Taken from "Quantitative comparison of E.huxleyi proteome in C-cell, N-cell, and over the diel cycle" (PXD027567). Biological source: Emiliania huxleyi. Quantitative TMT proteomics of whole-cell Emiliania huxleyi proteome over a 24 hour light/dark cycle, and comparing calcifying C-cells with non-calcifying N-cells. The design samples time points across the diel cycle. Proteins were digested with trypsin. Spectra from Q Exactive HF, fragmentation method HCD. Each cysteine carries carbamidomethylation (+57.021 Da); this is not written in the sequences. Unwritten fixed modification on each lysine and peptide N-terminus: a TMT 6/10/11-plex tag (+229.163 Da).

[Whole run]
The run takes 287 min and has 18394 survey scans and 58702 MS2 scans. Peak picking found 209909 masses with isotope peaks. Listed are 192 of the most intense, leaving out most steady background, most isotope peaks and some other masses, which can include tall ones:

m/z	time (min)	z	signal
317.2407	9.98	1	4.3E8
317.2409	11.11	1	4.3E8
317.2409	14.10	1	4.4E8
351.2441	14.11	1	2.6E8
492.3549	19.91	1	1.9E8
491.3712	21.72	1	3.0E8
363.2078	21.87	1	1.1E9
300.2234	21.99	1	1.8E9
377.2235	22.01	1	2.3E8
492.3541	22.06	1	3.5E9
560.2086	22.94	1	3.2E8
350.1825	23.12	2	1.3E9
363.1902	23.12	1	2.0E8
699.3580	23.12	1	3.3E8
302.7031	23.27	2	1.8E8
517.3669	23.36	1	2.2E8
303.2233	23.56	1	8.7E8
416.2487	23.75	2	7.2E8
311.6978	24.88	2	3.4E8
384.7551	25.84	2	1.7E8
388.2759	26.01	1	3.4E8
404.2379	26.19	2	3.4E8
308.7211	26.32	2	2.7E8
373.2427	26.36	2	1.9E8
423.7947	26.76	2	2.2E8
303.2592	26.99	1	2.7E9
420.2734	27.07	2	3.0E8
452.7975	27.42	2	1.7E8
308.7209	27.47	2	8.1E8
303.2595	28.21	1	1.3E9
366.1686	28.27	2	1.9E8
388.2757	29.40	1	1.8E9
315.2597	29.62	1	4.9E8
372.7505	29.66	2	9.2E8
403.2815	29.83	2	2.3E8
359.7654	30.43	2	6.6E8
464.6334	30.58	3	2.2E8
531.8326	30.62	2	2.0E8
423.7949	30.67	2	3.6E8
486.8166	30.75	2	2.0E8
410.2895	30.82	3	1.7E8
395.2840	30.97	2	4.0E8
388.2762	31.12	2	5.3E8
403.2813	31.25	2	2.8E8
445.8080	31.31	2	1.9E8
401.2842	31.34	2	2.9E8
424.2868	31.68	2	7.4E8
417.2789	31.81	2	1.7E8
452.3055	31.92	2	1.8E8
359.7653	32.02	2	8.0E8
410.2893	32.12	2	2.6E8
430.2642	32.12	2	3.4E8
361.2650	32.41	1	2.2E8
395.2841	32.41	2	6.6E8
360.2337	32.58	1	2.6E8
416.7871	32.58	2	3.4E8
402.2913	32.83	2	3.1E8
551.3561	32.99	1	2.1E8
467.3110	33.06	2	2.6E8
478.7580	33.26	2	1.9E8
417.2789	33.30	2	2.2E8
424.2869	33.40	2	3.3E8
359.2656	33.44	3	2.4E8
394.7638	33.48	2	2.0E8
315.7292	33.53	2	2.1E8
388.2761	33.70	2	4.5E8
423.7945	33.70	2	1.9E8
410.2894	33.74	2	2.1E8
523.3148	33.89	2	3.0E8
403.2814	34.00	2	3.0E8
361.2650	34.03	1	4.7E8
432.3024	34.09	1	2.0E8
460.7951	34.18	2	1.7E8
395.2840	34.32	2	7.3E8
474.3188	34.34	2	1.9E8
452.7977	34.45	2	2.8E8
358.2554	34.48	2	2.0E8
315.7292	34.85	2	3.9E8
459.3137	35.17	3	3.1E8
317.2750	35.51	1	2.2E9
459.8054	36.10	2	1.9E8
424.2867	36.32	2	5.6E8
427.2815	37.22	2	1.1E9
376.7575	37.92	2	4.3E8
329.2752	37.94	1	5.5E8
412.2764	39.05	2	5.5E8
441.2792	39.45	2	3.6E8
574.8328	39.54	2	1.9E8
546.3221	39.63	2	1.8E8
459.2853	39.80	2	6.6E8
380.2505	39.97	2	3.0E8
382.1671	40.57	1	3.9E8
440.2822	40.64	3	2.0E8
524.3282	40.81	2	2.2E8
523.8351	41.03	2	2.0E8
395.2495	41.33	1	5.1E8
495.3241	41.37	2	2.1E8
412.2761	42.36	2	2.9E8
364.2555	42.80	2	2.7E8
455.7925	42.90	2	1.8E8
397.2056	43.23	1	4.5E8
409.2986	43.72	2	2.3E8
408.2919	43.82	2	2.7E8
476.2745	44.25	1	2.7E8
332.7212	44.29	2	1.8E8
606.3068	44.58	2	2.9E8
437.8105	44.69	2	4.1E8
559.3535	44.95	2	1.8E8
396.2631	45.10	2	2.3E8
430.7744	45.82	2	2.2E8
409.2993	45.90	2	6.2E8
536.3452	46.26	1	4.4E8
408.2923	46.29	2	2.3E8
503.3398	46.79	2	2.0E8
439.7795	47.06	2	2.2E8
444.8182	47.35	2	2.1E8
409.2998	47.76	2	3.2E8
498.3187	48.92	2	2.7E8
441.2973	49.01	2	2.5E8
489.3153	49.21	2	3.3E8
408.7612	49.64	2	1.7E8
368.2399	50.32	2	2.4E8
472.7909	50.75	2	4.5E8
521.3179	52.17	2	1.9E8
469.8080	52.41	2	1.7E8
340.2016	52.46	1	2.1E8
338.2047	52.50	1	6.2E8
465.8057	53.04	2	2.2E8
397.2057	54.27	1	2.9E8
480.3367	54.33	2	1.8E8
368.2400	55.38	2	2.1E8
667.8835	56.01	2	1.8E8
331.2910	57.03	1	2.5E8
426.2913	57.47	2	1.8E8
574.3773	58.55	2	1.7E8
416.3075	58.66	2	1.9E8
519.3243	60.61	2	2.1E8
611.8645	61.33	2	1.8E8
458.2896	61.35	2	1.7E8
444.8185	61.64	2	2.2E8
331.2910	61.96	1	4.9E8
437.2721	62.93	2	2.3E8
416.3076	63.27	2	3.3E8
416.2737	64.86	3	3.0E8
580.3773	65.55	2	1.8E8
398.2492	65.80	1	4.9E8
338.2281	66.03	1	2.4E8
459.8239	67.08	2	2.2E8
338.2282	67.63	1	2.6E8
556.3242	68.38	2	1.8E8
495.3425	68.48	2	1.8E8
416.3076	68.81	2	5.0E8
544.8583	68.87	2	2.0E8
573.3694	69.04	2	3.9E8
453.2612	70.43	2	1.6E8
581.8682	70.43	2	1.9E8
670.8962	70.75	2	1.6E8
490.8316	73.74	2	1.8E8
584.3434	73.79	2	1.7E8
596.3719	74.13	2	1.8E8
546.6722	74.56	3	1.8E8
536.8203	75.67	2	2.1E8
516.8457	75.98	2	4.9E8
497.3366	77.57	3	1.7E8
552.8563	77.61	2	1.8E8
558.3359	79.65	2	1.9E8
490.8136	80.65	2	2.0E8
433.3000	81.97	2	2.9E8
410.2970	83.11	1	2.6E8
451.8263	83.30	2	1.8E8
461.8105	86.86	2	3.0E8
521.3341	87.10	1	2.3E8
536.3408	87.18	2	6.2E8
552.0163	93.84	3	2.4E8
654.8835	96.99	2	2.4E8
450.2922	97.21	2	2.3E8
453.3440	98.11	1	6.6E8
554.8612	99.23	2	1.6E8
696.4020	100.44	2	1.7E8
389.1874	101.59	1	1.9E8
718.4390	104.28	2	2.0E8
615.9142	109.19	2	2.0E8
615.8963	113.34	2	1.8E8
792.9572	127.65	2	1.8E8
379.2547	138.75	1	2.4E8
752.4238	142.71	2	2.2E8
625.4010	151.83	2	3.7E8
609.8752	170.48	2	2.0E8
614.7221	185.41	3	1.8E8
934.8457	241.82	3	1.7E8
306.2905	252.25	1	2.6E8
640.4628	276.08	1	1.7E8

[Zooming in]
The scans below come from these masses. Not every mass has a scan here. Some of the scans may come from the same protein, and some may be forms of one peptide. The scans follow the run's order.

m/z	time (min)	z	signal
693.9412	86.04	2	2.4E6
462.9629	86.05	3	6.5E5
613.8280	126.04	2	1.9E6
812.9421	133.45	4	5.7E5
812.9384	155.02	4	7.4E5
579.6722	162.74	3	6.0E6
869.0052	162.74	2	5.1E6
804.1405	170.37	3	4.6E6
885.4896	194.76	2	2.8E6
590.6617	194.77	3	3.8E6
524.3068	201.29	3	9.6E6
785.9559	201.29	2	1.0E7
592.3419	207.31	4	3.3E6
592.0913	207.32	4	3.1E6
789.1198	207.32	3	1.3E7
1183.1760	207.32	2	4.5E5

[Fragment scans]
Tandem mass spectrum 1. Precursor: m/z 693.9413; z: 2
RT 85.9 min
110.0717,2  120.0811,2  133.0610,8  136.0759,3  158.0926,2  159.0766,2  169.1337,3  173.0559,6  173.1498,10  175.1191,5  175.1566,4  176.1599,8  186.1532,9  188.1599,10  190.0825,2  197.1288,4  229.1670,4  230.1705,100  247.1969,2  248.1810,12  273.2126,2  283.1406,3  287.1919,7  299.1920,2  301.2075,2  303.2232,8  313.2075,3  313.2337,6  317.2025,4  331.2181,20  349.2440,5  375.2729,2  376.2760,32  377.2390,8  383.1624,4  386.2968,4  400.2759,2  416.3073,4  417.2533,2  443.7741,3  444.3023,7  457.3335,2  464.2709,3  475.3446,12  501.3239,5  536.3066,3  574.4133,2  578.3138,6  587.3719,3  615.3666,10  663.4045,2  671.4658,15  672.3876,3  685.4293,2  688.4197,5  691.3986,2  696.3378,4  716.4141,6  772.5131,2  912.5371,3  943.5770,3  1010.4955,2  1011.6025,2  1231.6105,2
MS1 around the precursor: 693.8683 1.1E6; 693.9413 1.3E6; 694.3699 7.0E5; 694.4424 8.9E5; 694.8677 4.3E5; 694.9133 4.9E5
First choice: TIGNTPVVK - 0.99
Source protein: Tryptophan synthase beta chain-like PALP domain-containing protein (EHUX00137_LOCUS17614, A0A7S3SB86)
Labelled peaks:
230.1705: intact tag
303.2232: a(1)
331.2181: b(1)
376.2760: y(1)
416.3073: a(2)
444.3023: b(2)
457.3335: y(2)-18
475.3446: y(2)
501.3239: b(3)
574.4133: y(3)
587.3719: a(4)
615.3666: b(4)
671.4658: y(4)
685.4293: precursor-17^2+
688.4197: a(5)
716.4141: b(5)
772.5131: y(5)
912.5371: b(7)
943.5770: y(7)
1011.6025: b(8)

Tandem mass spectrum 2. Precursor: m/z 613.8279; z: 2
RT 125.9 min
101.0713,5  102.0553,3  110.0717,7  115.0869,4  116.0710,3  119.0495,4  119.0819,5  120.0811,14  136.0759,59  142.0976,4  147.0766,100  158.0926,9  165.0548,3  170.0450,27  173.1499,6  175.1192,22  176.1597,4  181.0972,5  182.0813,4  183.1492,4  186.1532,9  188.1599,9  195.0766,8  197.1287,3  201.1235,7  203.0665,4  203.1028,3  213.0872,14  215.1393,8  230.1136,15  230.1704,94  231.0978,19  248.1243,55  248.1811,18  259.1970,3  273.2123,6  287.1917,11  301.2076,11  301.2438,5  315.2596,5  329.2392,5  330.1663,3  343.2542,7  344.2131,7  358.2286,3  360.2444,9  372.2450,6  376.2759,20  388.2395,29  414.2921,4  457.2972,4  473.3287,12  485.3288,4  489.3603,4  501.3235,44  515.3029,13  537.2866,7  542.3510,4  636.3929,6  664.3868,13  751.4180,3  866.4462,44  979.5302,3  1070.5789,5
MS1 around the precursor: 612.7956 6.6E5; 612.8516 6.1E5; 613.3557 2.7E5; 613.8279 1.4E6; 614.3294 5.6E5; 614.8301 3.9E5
First choice: GTLYSDITQ - 0.99
Source protein: Tryptophan synthase beta chain-like PALP domain-containing protein (EHUX00137_LOCUS17614, A0A7S3SB86)
Labelled peaks:
101.0713: immonium Q
136.0759: immonium Y
147.0766: y(1)
197.1287: internal-TL-18
203.0665: internal-SD
215.1393: internal-TL
230.1136: y(2)-18
230.1704: intact tag
231.0978: y(2)-17
248.1243: y(2)
259.1970: a(1)
287.1917: b(1)
330.1663: internal-DIT
360.2444: a(2)
388.2395: b(2)
473.3287: a(3)
501.3235: b(3)
636.3929: a(4)
664.3868: b(4)
751.4180: b(5)
866.4462: b(6)
979.5302: b(7)

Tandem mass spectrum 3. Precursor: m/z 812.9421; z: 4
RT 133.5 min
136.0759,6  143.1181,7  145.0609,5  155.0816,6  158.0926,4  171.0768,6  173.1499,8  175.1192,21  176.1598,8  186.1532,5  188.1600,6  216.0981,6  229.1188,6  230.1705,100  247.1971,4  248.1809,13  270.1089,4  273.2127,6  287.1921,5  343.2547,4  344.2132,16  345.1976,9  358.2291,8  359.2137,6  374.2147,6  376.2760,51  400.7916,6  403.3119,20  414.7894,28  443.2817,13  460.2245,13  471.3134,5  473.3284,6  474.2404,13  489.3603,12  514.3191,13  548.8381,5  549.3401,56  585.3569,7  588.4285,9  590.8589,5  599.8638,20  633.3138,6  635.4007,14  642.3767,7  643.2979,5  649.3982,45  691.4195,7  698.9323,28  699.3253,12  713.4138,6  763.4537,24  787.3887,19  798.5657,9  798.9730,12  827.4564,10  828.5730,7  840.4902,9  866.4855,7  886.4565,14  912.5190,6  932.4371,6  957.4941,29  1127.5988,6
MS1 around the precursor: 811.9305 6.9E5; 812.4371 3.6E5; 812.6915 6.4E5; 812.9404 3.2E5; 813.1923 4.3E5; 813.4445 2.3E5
First choice: GALKPGDTVVEATSGNTGIAVAM(ox)VCAQR isolated at M+1 - 0.85; else other - 0.15
Source protein: Tryptophan synthase beta chain-like PALP domain-containing protein (EHUX00137_LOCUS17614, A0A7S3SB86)
Labelled peaks:
158.0926: y(1)-17
175.1192: y(1)
230.1705: intact tag
270.1089: internal-PGD
287.1921: b(1)
358.2291: b(2)
374.2147: y(3)
414.7894: b(4)^2+
471.3134: b(3)
549.3401: b(7)^2+
590.8589: b(8)-18^2+
599.8638: b(8)^2+
633.3138: y(5)
649.3982: b(9)^2+
698.9323: b(10)^2+
763.4537: b(11)^2+
787.3887: y(7)-64
798.9730: b(12)^2+
828.5730: b(4)
840.4902: b(13)-18^2+
886.4565: y(8)-64
912.5190: b(15)-18^2+
957.4941: y(9)-64
1127.5988: y(11)-64

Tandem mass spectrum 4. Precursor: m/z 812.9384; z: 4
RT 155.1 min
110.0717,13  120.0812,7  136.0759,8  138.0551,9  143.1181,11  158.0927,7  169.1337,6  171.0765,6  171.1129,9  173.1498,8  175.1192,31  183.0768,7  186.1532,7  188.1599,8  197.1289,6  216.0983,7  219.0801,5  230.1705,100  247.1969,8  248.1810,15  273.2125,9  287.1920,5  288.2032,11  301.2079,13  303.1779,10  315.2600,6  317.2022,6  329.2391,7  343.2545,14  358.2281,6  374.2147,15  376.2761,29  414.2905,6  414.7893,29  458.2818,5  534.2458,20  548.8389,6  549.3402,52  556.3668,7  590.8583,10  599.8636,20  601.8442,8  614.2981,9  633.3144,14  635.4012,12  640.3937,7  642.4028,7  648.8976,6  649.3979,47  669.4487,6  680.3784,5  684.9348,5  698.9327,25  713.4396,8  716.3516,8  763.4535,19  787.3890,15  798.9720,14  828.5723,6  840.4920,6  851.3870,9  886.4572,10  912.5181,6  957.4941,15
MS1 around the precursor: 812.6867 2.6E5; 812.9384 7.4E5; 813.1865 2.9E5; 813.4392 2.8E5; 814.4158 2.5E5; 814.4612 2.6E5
First choice: GALKPGDTVVEATSGNTGIAVAM(ox)VCAQR isolated at M+1 - 0.99
Source protein: Tryptophan synthase beta chain-like PALP domain-containing protein (EHUX00137_LOCUS17614, A0A7S3SB86)
Labelled peaks:
143.1181: internal-GI-28
158.0927: y(1)-17
171.1129: internal-GI
175.1192: y(1)
216.0983: internal-NT
219.0801: internal-AM(ox)
230.1705: intact tag
287.1920: b(1)
303.1779: y(2)
358.2281: b(2)
374.2147: y(3)
414.7893: b(4)^2+
534.2458: y(4)
549.3402: b(7)^2+
590.8583: b(8)-18^2+
599.8636: b(8)^2+
633.3144: y(5)
640.3937: b(9)-18^2+
649.3979: b(9)^2+
698.9327: b(10)^2+
716.3516: y(6)-64
763.4535: b(11)^2+
787.3890: y(7)-64
798.9720: b(12)^2+
828.5723: b(4)
840.4920: b(13)-18^2+
851.3870: y(7)
886.4572: y(8)-64
912.5181: b(15)-18^2+
957.4941: y(9)-64

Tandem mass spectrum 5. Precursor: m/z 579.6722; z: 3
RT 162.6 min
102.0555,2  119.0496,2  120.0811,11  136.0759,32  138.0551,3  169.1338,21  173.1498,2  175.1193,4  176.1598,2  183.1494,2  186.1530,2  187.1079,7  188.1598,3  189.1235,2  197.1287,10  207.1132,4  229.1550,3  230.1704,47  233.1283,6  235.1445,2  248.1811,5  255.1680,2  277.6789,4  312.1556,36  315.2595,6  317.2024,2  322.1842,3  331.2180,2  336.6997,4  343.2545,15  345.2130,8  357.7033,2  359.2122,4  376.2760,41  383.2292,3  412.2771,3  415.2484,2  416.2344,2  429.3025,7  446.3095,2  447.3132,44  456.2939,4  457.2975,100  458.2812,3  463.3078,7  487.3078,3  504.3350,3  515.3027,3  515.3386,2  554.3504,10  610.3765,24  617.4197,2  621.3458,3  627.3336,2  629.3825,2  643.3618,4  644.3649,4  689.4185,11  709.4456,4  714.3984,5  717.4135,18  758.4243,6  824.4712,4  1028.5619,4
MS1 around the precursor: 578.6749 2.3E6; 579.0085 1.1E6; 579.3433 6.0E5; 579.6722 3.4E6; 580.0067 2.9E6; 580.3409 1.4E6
First choice: LNPYPVDVYAK - 0.99
Source protein: Tryptophan synthase beta chain-like PALP domain-containing protein (EHUX00137_LOCUS17614, A0A7S3SB86)
Labelled peaks:
136.0759: immonium Y
169.1338: internal-PV-28
197.1287: internal-PV
230.1704: intact tag
312.1556: internal-PVD
315.2595: a(1)
343.2545: b(1)
376.2760: y(1)
429.3025: a(2)
447.3132: y(2)
457.2975: b(2)
554.3504: b(3)
610.3765: y(3)
689.4185: a(4)
709.4456: y(4)
717.4135: b(4)
824.4712: y(5)
1028.5619: b(7)

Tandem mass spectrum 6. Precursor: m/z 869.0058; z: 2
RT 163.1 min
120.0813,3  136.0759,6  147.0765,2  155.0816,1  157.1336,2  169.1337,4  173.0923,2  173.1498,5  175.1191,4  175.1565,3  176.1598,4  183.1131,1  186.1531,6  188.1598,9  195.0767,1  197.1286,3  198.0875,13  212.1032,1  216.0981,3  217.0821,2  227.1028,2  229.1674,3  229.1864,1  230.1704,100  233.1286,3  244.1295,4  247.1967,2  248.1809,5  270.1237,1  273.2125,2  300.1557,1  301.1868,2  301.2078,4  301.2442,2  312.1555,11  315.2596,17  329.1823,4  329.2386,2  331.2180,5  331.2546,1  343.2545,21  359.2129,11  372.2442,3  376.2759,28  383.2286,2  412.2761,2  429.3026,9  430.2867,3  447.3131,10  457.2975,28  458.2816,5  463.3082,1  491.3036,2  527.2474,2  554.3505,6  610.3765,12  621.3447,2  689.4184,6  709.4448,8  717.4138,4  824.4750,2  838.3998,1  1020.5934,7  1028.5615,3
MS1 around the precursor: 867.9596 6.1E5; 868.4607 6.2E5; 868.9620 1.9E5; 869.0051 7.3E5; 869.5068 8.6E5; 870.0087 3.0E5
Same neutral mass as scan 5, at another charge and at about the same time. The peaks in common include scan 5's b(3), b(4), b(7), y(1), y(2), y(3), y(4) and y(5).
First choice: LNPYPVDVYAK - 0.99
Source protein: Tryptophan synthase beta chain-like PALP domain-containing protein (EHUX00137_LOCUS17614, A0A7S3SB86)
Labelled peaks:
136.0759: immonium Y
230.1704: intact tag
312.1555: internal-PVD
315.2596: a(1)
343.2545: b(1)
376.2759: y(1)
429.3026: a(2)
430.2867: y(2)-17
447.3131: y(2)
457.2975: b(2)
554.3505: b(3)
610.3765: y(3)
689.4184: a(4)
709.4448: y(4)
717.4138: b(4)
824.4750: y(5)
1020.5934: y(7)
1028.5615: b(7)

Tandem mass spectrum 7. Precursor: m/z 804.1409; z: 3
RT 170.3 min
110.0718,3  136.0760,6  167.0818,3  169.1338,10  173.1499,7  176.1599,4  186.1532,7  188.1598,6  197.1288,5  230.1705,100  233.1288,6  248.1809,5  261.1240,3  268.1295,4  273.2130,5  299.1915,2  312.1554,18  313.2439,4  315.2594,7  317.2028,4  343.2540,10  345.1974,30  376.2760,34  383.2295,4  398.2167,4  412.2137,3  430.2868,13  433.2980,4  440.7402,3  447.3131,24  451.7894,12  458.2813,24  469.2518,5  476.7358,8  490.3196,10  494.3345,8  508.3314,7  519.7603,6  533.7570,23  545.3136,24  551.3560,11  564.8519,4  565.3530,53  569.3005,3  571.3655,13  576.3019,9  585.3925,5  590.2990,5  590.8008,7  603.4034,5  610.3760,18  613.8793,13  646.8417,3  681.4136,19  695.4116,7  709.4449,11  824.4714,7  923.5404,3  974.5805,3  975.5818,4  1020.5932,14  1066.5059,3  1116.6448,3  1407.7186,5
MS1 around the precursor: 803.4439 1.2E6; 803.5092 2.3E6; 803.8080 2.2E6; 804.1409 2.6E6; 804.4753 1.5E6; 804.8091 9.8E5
First choice: ISDKLNPYPVDVYAK isolated at M+1 - 0.99
Source protein: Tryptophan synthase beta chain-like PALP domain-containing protein (EHUX00137_LOCUS17614, A0A7S3SB86)
Labelled peaks:
136.0760: immonium Y
230.1705: intact tag
312.1554: internal-PVD
315.2594: a(1)
343.2540: b(1)
376.2760: y(1)
430.2868: b(2)
447.3131: y(2)
451.7894: b(4)^2+
508.3314: b(5)^2+
545.3136: b(3)
565.3530: b(6)^2+
585.3925: internal-KLN
610.3760: y(3)
613.8793: b(7)^2+
695.4116: b(8)^2+
709.4449: y(4)
824.4714: y(5)
923.5404: y(6)
1020.5932: y(7)

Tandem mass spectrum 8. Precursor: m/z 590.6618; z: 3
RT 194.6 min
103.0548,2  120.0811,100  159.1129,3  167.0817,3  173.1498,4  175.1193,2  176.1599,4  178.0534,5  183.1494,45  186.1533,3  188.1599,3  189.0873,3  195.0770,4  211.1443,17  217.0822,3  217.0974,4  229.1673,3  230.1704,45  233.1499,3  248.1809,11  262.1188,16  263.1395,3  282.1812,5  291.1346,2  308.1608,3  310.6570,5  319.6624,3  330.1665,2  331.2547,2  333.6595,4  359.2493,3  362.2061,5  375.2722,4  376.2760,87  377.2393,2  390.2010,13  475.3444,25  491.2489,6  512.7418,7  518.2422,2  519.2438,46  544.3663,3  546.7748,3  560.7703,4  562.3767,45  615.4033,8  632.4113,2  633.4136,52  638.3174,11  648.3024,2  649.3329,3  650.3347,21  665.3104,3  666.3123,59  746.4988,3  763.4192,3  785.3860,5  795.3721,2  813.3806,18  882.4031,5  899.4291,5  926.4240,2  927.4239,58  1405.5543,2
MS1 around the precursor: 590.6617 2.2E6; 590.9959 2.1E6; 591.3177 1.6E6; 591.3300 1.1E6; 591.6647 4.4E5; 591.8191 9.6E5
First choice: CEFFNPLASVK - 0.99
Source protein: Tryptophan synthase beta chain-like PALP domain-containing protein (EHUX00137_LOCUS17614, A0A7S3SB86)
Labelled peaks:
120.0811: immonium F
183.1494: internal-PL-28
211.1443: internal-PL
230.1704: intact tag
262.1188: internal-FN
282.1812: internal-PLA
359.2493: y(1)-17
362.2061: a(1)
376.2760: y(1)
390.2010: b(1)
475.3444: y(2)
491.2489: a(2)
519.2438: b(2)
544.3663: y(3)-18
562.3767: y(3)
615.4033: y(4)-18
633.4136: y(4)
638.3174: a(3)
648.3024: b(3)-18
666.3123: b(3)
746.4988: y(5)
785.3860: a(4)
795.3721: b(4)-18
813.3806: b(4)
899.4291: a(5)
927.4239: b(5)

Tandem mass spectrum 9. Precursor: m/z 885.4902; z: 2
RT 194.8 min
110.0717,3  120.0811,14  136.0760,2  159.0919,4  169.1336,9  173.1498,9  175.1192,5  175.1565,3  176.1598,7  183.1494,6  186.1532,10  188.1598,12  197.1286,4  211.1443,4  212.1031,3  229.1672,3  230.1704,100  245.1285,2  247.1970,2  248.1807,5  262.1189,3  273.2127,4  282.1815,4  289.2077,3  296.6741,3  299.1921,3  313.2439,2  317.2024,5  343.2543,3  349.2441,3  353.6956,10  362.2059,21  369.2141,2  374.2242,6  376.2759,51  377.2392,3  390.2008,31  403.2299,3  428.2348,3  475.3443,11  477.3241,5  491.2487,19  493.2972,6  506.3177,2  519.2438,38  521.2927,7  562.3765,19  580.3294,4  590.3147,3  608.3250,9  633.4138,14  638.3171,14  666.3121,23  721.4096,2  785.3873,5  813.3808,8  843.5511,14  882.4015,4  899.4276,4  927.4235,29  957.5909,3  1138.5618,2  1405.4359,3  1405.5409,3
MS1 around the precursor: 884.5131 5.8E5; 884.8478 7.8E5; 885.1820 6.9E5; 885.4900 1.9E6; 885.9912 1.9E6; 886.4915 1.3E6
Same neutral mass as scan 8, at another charge and at about the same time. The peaks in common include that scan's b(2), b(3), b(4), b(5), y(1), y(2), y(3) and y(4).
First choice: CEFFNPLASVK - 0.99
Source protein: Tryptophan synthase beta chain-like PALP domain-containing protein (EHUX00137_LOCUS17614, A0A7S3SB86)
Labelled peaks:
120.0811: immonium F
183.1494: internal-PL-28
211.1443: internal-PL
212.1031: internal-NP
230.1704: intact tag
262.1189: internal-FN
282.1815: internal-PLA
362.2059: a(1)
369.2141: internal-PLAS
376.2759: y(1)
390.2008: b(1)
475.3443: y(2)
491.2487: a(2)
519.2438: b(2)
562.3765: y(3)
633.4138: y(4)
638.3171: a(3)
666.3121: b(3)
785.3873: a(4)
813.3808: b(4)
843.5511: y(6)
899.4276: a(5)
927.4235: b(5)
957.5909: y(7)

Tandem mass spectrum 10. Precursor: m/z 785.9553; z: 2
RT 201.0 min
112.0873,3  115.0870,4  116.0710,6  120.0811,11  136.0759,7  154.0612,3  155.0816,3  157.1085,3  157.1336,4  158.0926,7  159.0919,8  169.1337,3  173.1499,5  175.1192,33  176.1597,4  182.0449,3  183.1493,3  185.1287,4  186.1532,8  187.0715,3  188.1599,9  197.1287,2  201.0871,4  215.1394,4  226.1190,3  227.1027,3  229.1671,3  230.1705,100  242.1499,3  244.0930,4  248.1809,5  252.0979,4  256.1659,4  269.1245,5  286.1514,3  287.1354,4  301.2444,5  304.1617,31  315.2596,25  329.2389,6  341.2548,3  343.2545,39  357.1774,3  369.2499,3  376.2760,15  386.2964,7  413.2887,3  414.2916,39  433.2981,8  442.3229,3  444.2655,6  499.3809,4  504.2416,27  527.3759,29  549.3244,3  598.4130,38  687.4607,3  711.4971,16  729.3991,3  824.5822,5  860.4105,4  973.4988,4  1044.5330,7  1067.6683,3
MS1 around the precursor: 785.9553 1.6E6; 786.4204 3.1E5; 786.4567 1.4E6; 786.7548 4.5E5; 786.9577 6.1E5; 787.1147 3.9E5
First choice: LALAIIQDAEER - 0.99
Source protein: Tryptophan synthase beta chain-like PALP domain-containing protein (EHUX00137_LOCUS17614, A0A7S3SB86)
Labelled peaks:
112.0873: immonium R-17
157.1085: y(1)-18
157.1336: internal-AL-28
158.0926: y(1)-17
175.1192: y(1)
185.1287: internal-AL
187.0715: internal-DA
201.0871: internal-AE
230.1705: intact tag
242.1499: internal-IQ
244.0930: internal-QD
256.1659: internal-ALA
286.1514: y(2)-18
287.1354: y(2)-17
304.1617: y(2)
315.2596: a(1)
343.2545: b(1)
357.1774: internal-IQD
369.2499: internal-ALAI
386.2964: a(2)
414.2916: b(2)
499.3809: a(3)
504.2416: y(4)
527.3759: b(3)
598.4130: b(4)
711.4971: b(5)
824.5822: b(6)
860.4105: y(7)
973.4988: y(8)
1044.5330: y(9)
1067.6683: b(8)

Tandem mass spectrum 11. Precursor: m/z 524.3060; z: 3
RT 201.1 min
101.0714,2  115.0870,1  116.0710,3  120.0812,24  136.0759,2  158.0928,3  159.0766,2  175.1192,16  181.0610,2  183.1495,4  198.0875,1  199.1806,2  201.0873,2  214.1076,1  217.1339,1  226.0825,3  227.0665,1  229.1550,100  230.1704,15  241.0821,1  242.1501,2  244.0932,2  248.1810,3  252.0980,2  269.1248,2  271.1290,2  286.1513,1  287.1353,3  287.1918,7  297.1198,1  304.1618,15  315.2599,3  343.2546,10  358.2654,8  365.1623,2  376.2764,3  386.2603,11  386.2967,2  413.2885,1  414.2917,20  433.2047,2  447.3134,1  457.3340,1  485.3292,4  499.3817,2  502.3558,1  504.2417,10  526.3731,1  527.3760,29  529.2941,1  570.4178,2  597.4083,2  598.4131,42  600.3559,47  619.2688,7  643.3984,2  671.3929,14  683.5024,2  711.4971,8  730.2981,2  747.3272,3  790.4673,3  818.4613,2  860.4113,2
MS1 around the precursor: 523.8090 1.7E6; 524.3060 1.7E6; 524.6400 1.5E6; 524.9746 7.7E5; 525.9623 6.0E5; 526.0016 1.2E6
The same neutral mass as scan 10, at another charge and at about the same time. Shared peaks include scan 10's b(2), b(3), b(4), b(5), y(1), y(2), y(4) and y(7).
First choice: LALAIIQDAEER - 0.99
Source protein: Tryptophan synthase beta chain-like PALP domain-containing protein (EHUX00137_LOCUS17614, A0A7S3SB86)
Labelled peaks:
101.0714: immonium Q
158.0928: y(1)-17
175.1192: y(1)
230.1704: intact tag
286.1513: y(2)-18
287.1353: y(2)-17
304.1618: y(2)
315.2599: a(1)
343.2546: b(1)
365.1623: y(6)-18^2+
386.2967: a(2)
414.2917: b(2)
433.2047: y(3)
499.3817: a(3)
504.2417: y(4)
527.3760: b(3)
570.4178: a(4)
598.4131: b(4)
619.2688: y(5)
683.5024: a(5)
711.4971: b(5)
730.2981: y(6)-17
747.3272: y(6)
860.4113: y(7)

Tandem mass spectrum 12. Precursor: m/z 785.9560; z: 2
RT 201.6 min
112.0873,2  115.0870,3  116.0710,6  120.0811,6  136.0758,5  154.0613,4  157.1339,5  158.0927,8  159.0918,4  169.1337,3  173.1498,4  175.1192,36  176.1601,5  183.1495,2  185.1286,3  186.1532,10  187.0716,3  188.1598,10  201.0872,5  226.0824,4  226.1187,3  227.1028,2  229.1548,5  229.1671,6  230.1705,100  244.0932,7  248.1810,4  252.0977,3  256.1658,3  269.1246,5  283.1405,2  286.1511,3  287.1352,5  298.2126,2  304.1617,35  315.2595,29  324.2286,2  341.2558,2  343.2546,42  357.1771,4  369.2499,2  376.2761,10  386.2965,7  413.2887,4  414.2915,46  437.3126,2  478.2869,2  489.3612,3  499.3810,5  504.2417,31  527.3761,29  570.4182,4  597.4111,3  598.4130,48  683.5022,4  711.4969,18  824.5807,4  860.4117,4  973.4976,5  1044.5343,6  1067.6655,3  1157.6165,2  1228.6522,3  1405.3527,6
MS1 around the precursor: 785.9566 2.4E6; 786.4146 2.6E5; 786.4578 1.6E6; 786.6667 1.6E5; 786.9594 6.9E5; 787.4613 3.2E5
The same neutral mass as scan 11, at another charge and at about the same time. The peaks in common include that scan's b(2), b(3), b(4), b(5), y(1), y(2), y(4) and y(7).
First choice: LALAIIQDAEER - 0.99
Source protein: Tryptophan synthase beta chain-like PALP domain-containing protein (EHUX00137_LOCUS17614, A0A7S3SB86)
Labelled peaks:
112.0873: immonium R-17
157.1339: internal-AL-28
158.0927: y(1)-17
175.1192: y(1)
185.1286: internal-AL
187.0716: internal-DA
201.0872: internal-AE
230.1705: intact tag
244.0932: internal-QD
256.1658: internal-ALA
286.1511: y(2)-18
287.1352: y(2)-17
298.2126: internal-LAI
304.1617: y(2)
315.2595: a(1)
343.2546: b(1)
357.1771: internal-IQD
369.2499: internal-ALAI
386.2965: a(2)
414.2915: b(2)
499.3810: a(3)
504.2417: y(4)
527.3761: b(3)
570.4182: a(4)
598.4130: b(4)
683.5022: a(5)
711.4969: b(5)
824.5807: b(6)
860.4117: y(7)
973.4976: y(8)
1044.5343: y(9)
1067.6655: b(8)
1157.6165: y(10)
1228.6522: y(11)

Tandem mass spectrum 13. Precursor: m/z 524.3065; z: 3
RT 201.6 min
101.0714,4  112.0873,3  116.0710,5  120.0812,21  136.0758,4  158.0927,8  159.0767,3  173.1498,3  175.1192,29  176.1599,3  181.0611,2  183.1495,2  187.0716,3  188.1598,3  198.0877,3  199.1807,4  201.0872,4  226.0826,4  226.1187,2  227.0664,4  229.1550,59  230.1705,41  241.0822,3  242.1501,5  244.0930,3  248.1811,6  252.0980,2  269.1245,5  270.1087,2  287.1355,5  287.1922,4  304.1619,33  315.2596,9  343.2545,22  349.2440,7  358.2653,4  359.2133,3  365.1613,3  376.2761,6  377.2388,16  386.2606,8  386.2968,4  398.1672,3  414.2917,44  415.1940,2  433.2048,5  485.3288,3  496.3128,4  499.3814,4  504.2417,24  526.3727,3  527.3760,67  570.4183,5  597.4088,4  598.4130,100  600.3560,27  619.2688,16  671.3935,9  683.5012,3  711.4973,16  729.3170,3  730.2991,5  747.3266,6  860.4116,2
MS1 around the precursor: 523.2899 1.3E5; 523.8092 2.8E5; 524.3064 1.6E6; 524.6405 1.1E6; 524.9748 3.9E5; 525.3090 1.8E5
Same neutral mass as scan 12, at another charge and at about the same time. Recurring here: that scan's b(2), b(3), b(4), b(5), y(1), y(2), y(4) and y(7).
First choice: LALAIIQDAEER - 0.99
Source protein: Tryptophan synthase beta chain-like PALP domain-containing protein (EHUX00137_LOCUS17614, A0A7S3SB86)
Labelled peaks:
101.0714: immonium Q
112.0873: immonium R-17
158.0927: y(1)-17
159.0767: internal-DA-28
175.1192: y(1)
187.0716: internal-DA
201.0872: internal-AE
230.1705: intact tag
242.1501: internal-IQ
244.0930: internal-QD
287.1355: y(2)-17
304.1619: y(2)
315.2596: a(1)
343.2545: b(1)
365.1613: y(6)-18^2+
386.2968: a(2)
414.2917: b(2)
415.1940: y(3)-18
433.2048: y(3)
499.3814: a(3)
504.2417: y(4)
527.3760: b(3)
570.4183: a(4)
598.4130: b(4)
619.2688: y(5)
683.5012: a(5)
711.4973: b(5)
729.3170: y(6)-18
730.2991: y(6)-17
747.3266: y(6)
860.4116: y(7)

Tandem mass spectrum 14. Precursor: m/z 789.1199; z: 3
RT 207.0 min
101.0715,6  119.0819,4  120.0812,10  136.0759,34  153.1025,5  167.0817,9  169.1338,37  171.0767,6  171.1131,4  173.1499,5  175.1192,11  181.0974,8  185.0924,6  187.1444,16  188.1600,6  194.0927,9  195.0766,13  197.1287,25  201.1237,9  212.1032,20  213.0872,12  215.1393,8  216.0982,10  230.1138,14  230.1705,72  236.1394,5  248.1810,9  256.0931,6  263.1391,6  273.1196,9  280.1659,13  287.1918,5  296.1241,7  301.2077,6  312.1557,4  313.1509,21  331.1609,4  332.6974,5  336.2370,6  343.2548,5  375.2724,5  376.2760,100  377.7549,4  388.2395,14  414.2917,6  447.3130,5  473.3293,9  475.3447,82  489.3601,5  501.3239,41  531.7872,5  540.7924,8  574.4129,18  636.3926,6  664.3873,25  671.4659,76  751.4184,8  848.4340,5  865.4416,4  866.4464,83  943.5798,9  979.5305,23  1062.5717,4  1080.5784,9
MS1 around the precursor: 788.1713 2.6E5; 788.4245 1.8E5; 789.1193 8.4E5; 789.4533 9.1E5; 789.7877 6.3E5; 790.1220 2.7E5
Compared with scan 1, this peptide measures about 978.47 Da heavier. Recurring here: that scan's y(1), y(2), y(3), y(4) and y(7).
First choice: GTLYSDITQTIGNTPVVK - 0.99
Source protein: Tryptophan synthase beta chain-like PALP domain-containing protein (EHUX00137_LOCUS17614, A0A7S3SB86)
Labelled peaks:
101.0715: immonium Q
136.0759: immonium Y
169.1338: internal-PV-28
171.1131: internal-IG
187.1444: internal-TL-28
197.1287: internal-PV
212.1032: internal-TQ-18
215.1393: internal-TL
216.0982: internal-NT
230.1138: internal-TQ
230.1705: intact tag
273.1196: internal-GNT
287.1918: b(1)
313.1509: internal-NTP
331.1609: internal-TQT
336.2370: y(4)^2+
376.2760: y(1)
377.7549: y(5)-18^2+
388.2395: b(2)
473.3293: a(3)
475.3447: y(2)
501.3239: b(3)
574.4129: y(3)
636.3926: a(4)
664.3873: b(4)
671.4659: y(4)
751.4184: b(5)
848.4340: b(6)-18
866.4464: b(6)
943.5798: y(7)
979.5305: b(7)
1062.5717: b(8)-18
1080.5784: b(8)

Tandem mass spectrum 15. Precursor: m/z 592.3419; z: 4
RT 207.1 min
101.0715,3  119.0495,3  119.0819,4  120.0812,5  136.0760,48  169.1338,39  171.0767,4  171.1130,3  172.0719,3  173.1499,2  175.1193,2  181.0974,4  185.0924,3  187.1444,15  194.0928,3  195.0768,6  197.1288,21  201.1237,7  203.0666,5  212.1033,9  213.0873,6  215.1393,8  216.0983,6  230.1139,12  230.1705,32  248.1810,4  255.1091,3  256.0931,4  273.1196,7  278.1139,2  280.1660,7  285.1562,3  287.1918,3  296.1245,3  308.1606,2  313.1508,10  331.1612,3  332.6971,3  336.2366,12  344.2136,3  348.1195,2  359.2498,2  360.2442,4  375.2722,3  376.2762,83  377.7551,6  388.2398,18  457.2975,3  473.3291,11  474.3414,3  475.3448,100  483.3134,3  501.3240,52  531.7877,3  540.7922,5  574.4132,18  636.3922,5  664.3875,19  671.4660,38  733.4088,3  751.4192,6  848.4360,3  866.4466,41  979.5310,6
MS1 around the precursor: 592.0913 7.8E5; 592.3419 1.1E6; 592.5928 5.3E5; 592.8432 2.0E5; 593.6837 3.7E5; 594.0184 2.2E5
First choice: GTLYSDITQTIGNTPVVK isolated at M+1 - 0.99
Source protein: Tryptophan synthase beta chain-like PALP domain-containing protein (EHUX00137_LOCUS17614, A0A7S3SB86)
Labelled peaks:
101.0715: immonium Q
136.0760: immonium Y
169.1338: internal-PV-28
171.1130: internal-IG
172.0719: internal-GN
187.1444: internal-TL-28
197.1288: internal-PV
203.0666: internal-SD
212.1033: internal-TQ-18
215.1393: internal-TL
216.0983: internal-NT
230.1139: internal-TQ
230.1705: intact tag
255.1091: internal-GNT-18
273.1196: internal-GNT
285.1562: internal-IGN
287.1918: b(1)
313.1508: internal-NTP
331.1612: internal-TQT
336.2366: y(4)^2+
359.2498: y(1)-17
360.2442: a(2)
376.2762: y(1)
377.7551: y(5)-18^2+
388.2398: b(2)
473.3291: a(3)
475.3448: y(2)
483.3134: b(3)-18
501.3240: b(3)
574.4132: y(3)
636.3922: a(4)
664.3875: b(4)
671.4660: y(4)
733.4088: b(5)-18
751.4192: b(5)
848.4360: b(6)-18
866.4466: b(6)
979.5310: b(7)

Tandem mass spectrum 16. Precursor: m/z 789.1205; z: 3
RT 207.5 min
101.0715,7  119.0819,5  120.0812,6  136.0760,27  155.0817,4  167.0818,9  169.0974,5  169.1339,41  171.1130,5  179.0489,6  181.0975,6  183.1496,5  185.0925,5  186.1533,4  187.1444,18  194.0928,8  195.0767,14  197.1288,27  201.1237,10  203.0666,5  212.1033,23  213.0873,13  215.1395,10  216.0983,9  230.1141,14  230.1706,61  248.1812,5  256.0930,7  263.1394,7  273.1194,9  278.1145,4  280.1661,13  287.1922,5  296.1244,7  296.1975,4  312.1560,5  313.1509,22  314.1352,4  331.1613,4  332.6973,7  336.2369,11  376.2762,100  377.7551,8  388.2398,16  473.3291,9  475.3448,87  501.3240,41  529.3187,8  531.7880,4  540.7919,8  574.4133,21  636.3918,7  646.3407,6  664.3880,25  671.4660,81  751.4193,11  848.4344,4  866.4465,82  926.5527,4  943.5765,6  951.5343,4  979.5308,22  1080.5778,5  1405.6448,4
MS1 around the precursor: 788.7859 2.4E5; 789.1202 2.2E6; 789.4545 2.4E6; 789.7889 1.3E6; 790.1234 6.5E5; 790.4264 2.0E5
The same precursor as scan 14. Shared peaks include scan 14's b(7), b(8), y(1), y(2), y(3), y(4), y(4)^2+ and y(7).
First choice: GTLYSDITQTIGNTPVVK - 0.99
Source protein: Tryptophan synthase beta chain-like PALP domain-containing protein (EHUX00137_LOCUS17614, A0A7S3SB86)
Labelled peaks:
101.0715: immonium Q
136.0760: immonium Y
169.1339: internal-PV-28
171.1130: internal-IG
187.1444: internal-TL-28
197.1288: internal-PV
203.0666: internal-SD
212.1033: internal-TQ-18
215.1395: internal-TL
216.0983: internal-NT
230.1141: internal-TQ
230.1706: intact tag
273.1194: internal-GNT
287.1922: b(1)
296.1975: internal-PVV
313.1509: internal-NTP
331.1613: internal-TQT
336.2369: y(4)^2+
376.2762: y(1)
377.7551: y(5)-18^2+
388.2398: b(2)
473.3291: a(3)
475.3448: y(2)
501.3240: b(3)
574.4133: y(3)
636.3918: a(4)
664.3880: b(4)
671.4660: y(4)
751.4193: b(5)
848.4344: b(6)-18
866.4465: b(6)
926.5527: y(7)-17
943.5765: y(7)
951.5343: a(7)
979.5308: b(7)
1080.5778: b(8)

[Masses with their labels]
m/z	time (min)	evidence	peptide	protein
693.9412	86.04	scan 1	TIGNTPVVK	Tryptophan synthase beta chain-like PALP domain-containing protein (A0A7S3SB86)
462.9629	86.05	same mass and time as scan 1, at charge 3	TIGNTPVVK	Tryptophan synthase beta chain-like PALP domain-containing protein (A0A7S3SB86)
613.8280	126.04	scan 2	GTLYSDITQ	Tryptophan synthase beta chain-like PALP domain-containing protein (A0A7S3SB86)
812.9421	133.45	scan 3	GALKPGDTVVEATSGNTGIAVAM(ox)VCAQR isolated at M+1	Tryptophan synthase beta chain-like PALP domain-containing protein (A0A7S3SB86)
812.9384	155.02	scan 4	GALKPGDTVVEATSGNTGIAVAM(ox)VCAQR isolated at M+1	Tryptophan synthase beta chain-like PALP domain-containing protein (A0A7S3SB86)
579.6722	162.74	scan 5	LNPYPVDVYAK	Tryptophan synthase beta chain-like PALP domain-containing protein (A0A7S3SB86)
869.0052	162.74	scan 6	LNPYPVDVYAK	Tryptophan synthase beta chain-like PALP domain-containing protein (A0A7S3SB86)
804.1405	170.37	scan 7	ISDKLNPYPVDVYAK isolated at M+1	Tryptophan synthase beta chain-like PALP domain-containing protein (A0A7S3SB86)
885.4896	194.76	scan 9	CEFFNPLASVK	Tryptophan synthase beta chain-like PALP domain-containing protein (A0A7S3SB86)
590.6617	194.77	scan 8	CEFFNPLASVK	Tryptophan synthase beta chain-like PALP domain-containing protein (A0A7S3SB86)
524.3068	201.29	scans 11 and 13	LALAIIQDAEER	Tryptophan synthase beta chain-like PALP domain-containing protein (A0A7S3SB86)
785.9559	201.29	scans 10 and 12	LALAIIQDAEER	Tryptophan synthase beta chain-like PALP domain-containing protein (A0A7S3SB86)
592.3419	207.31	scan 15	GTLYSDITQTIGNTPVVK isolated at M+1	Tryptophan synthase beta chain-like PALP domain-containing protein (A0A7S3SB86)
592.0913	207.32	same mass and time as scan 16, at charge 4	GTLYSDITQTIGNTPVVK	Tryptophan synthase beta chain-like PALP domain-containing protein (A0A7S3SB86)
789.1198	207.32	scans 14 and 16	GTLYSDITQTIGNTPVVK	Tryptophan synthase beta chain-like PALP domain-containing protein (A0A7S3SB86)
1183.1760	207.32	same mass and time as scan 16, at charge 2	GTLYSDITQTIGNTPVVK	Tryptophan synthase beta chain-like PALP domain-containing protein (A0A7S3SB86)

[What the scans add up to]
- Scans 1, 2, 3, 4, 5, 6, 7, 8, 9, 10, 11, 12, 13, 14, 15 and 16: 8 peptides of Tryptophan synthase beta chain-like PALP domain-containing protein (EHUX00137_LOCUS17614, A0A7S3SB86). These scans cover residues 41-84 and 87-126 of its 396 residues.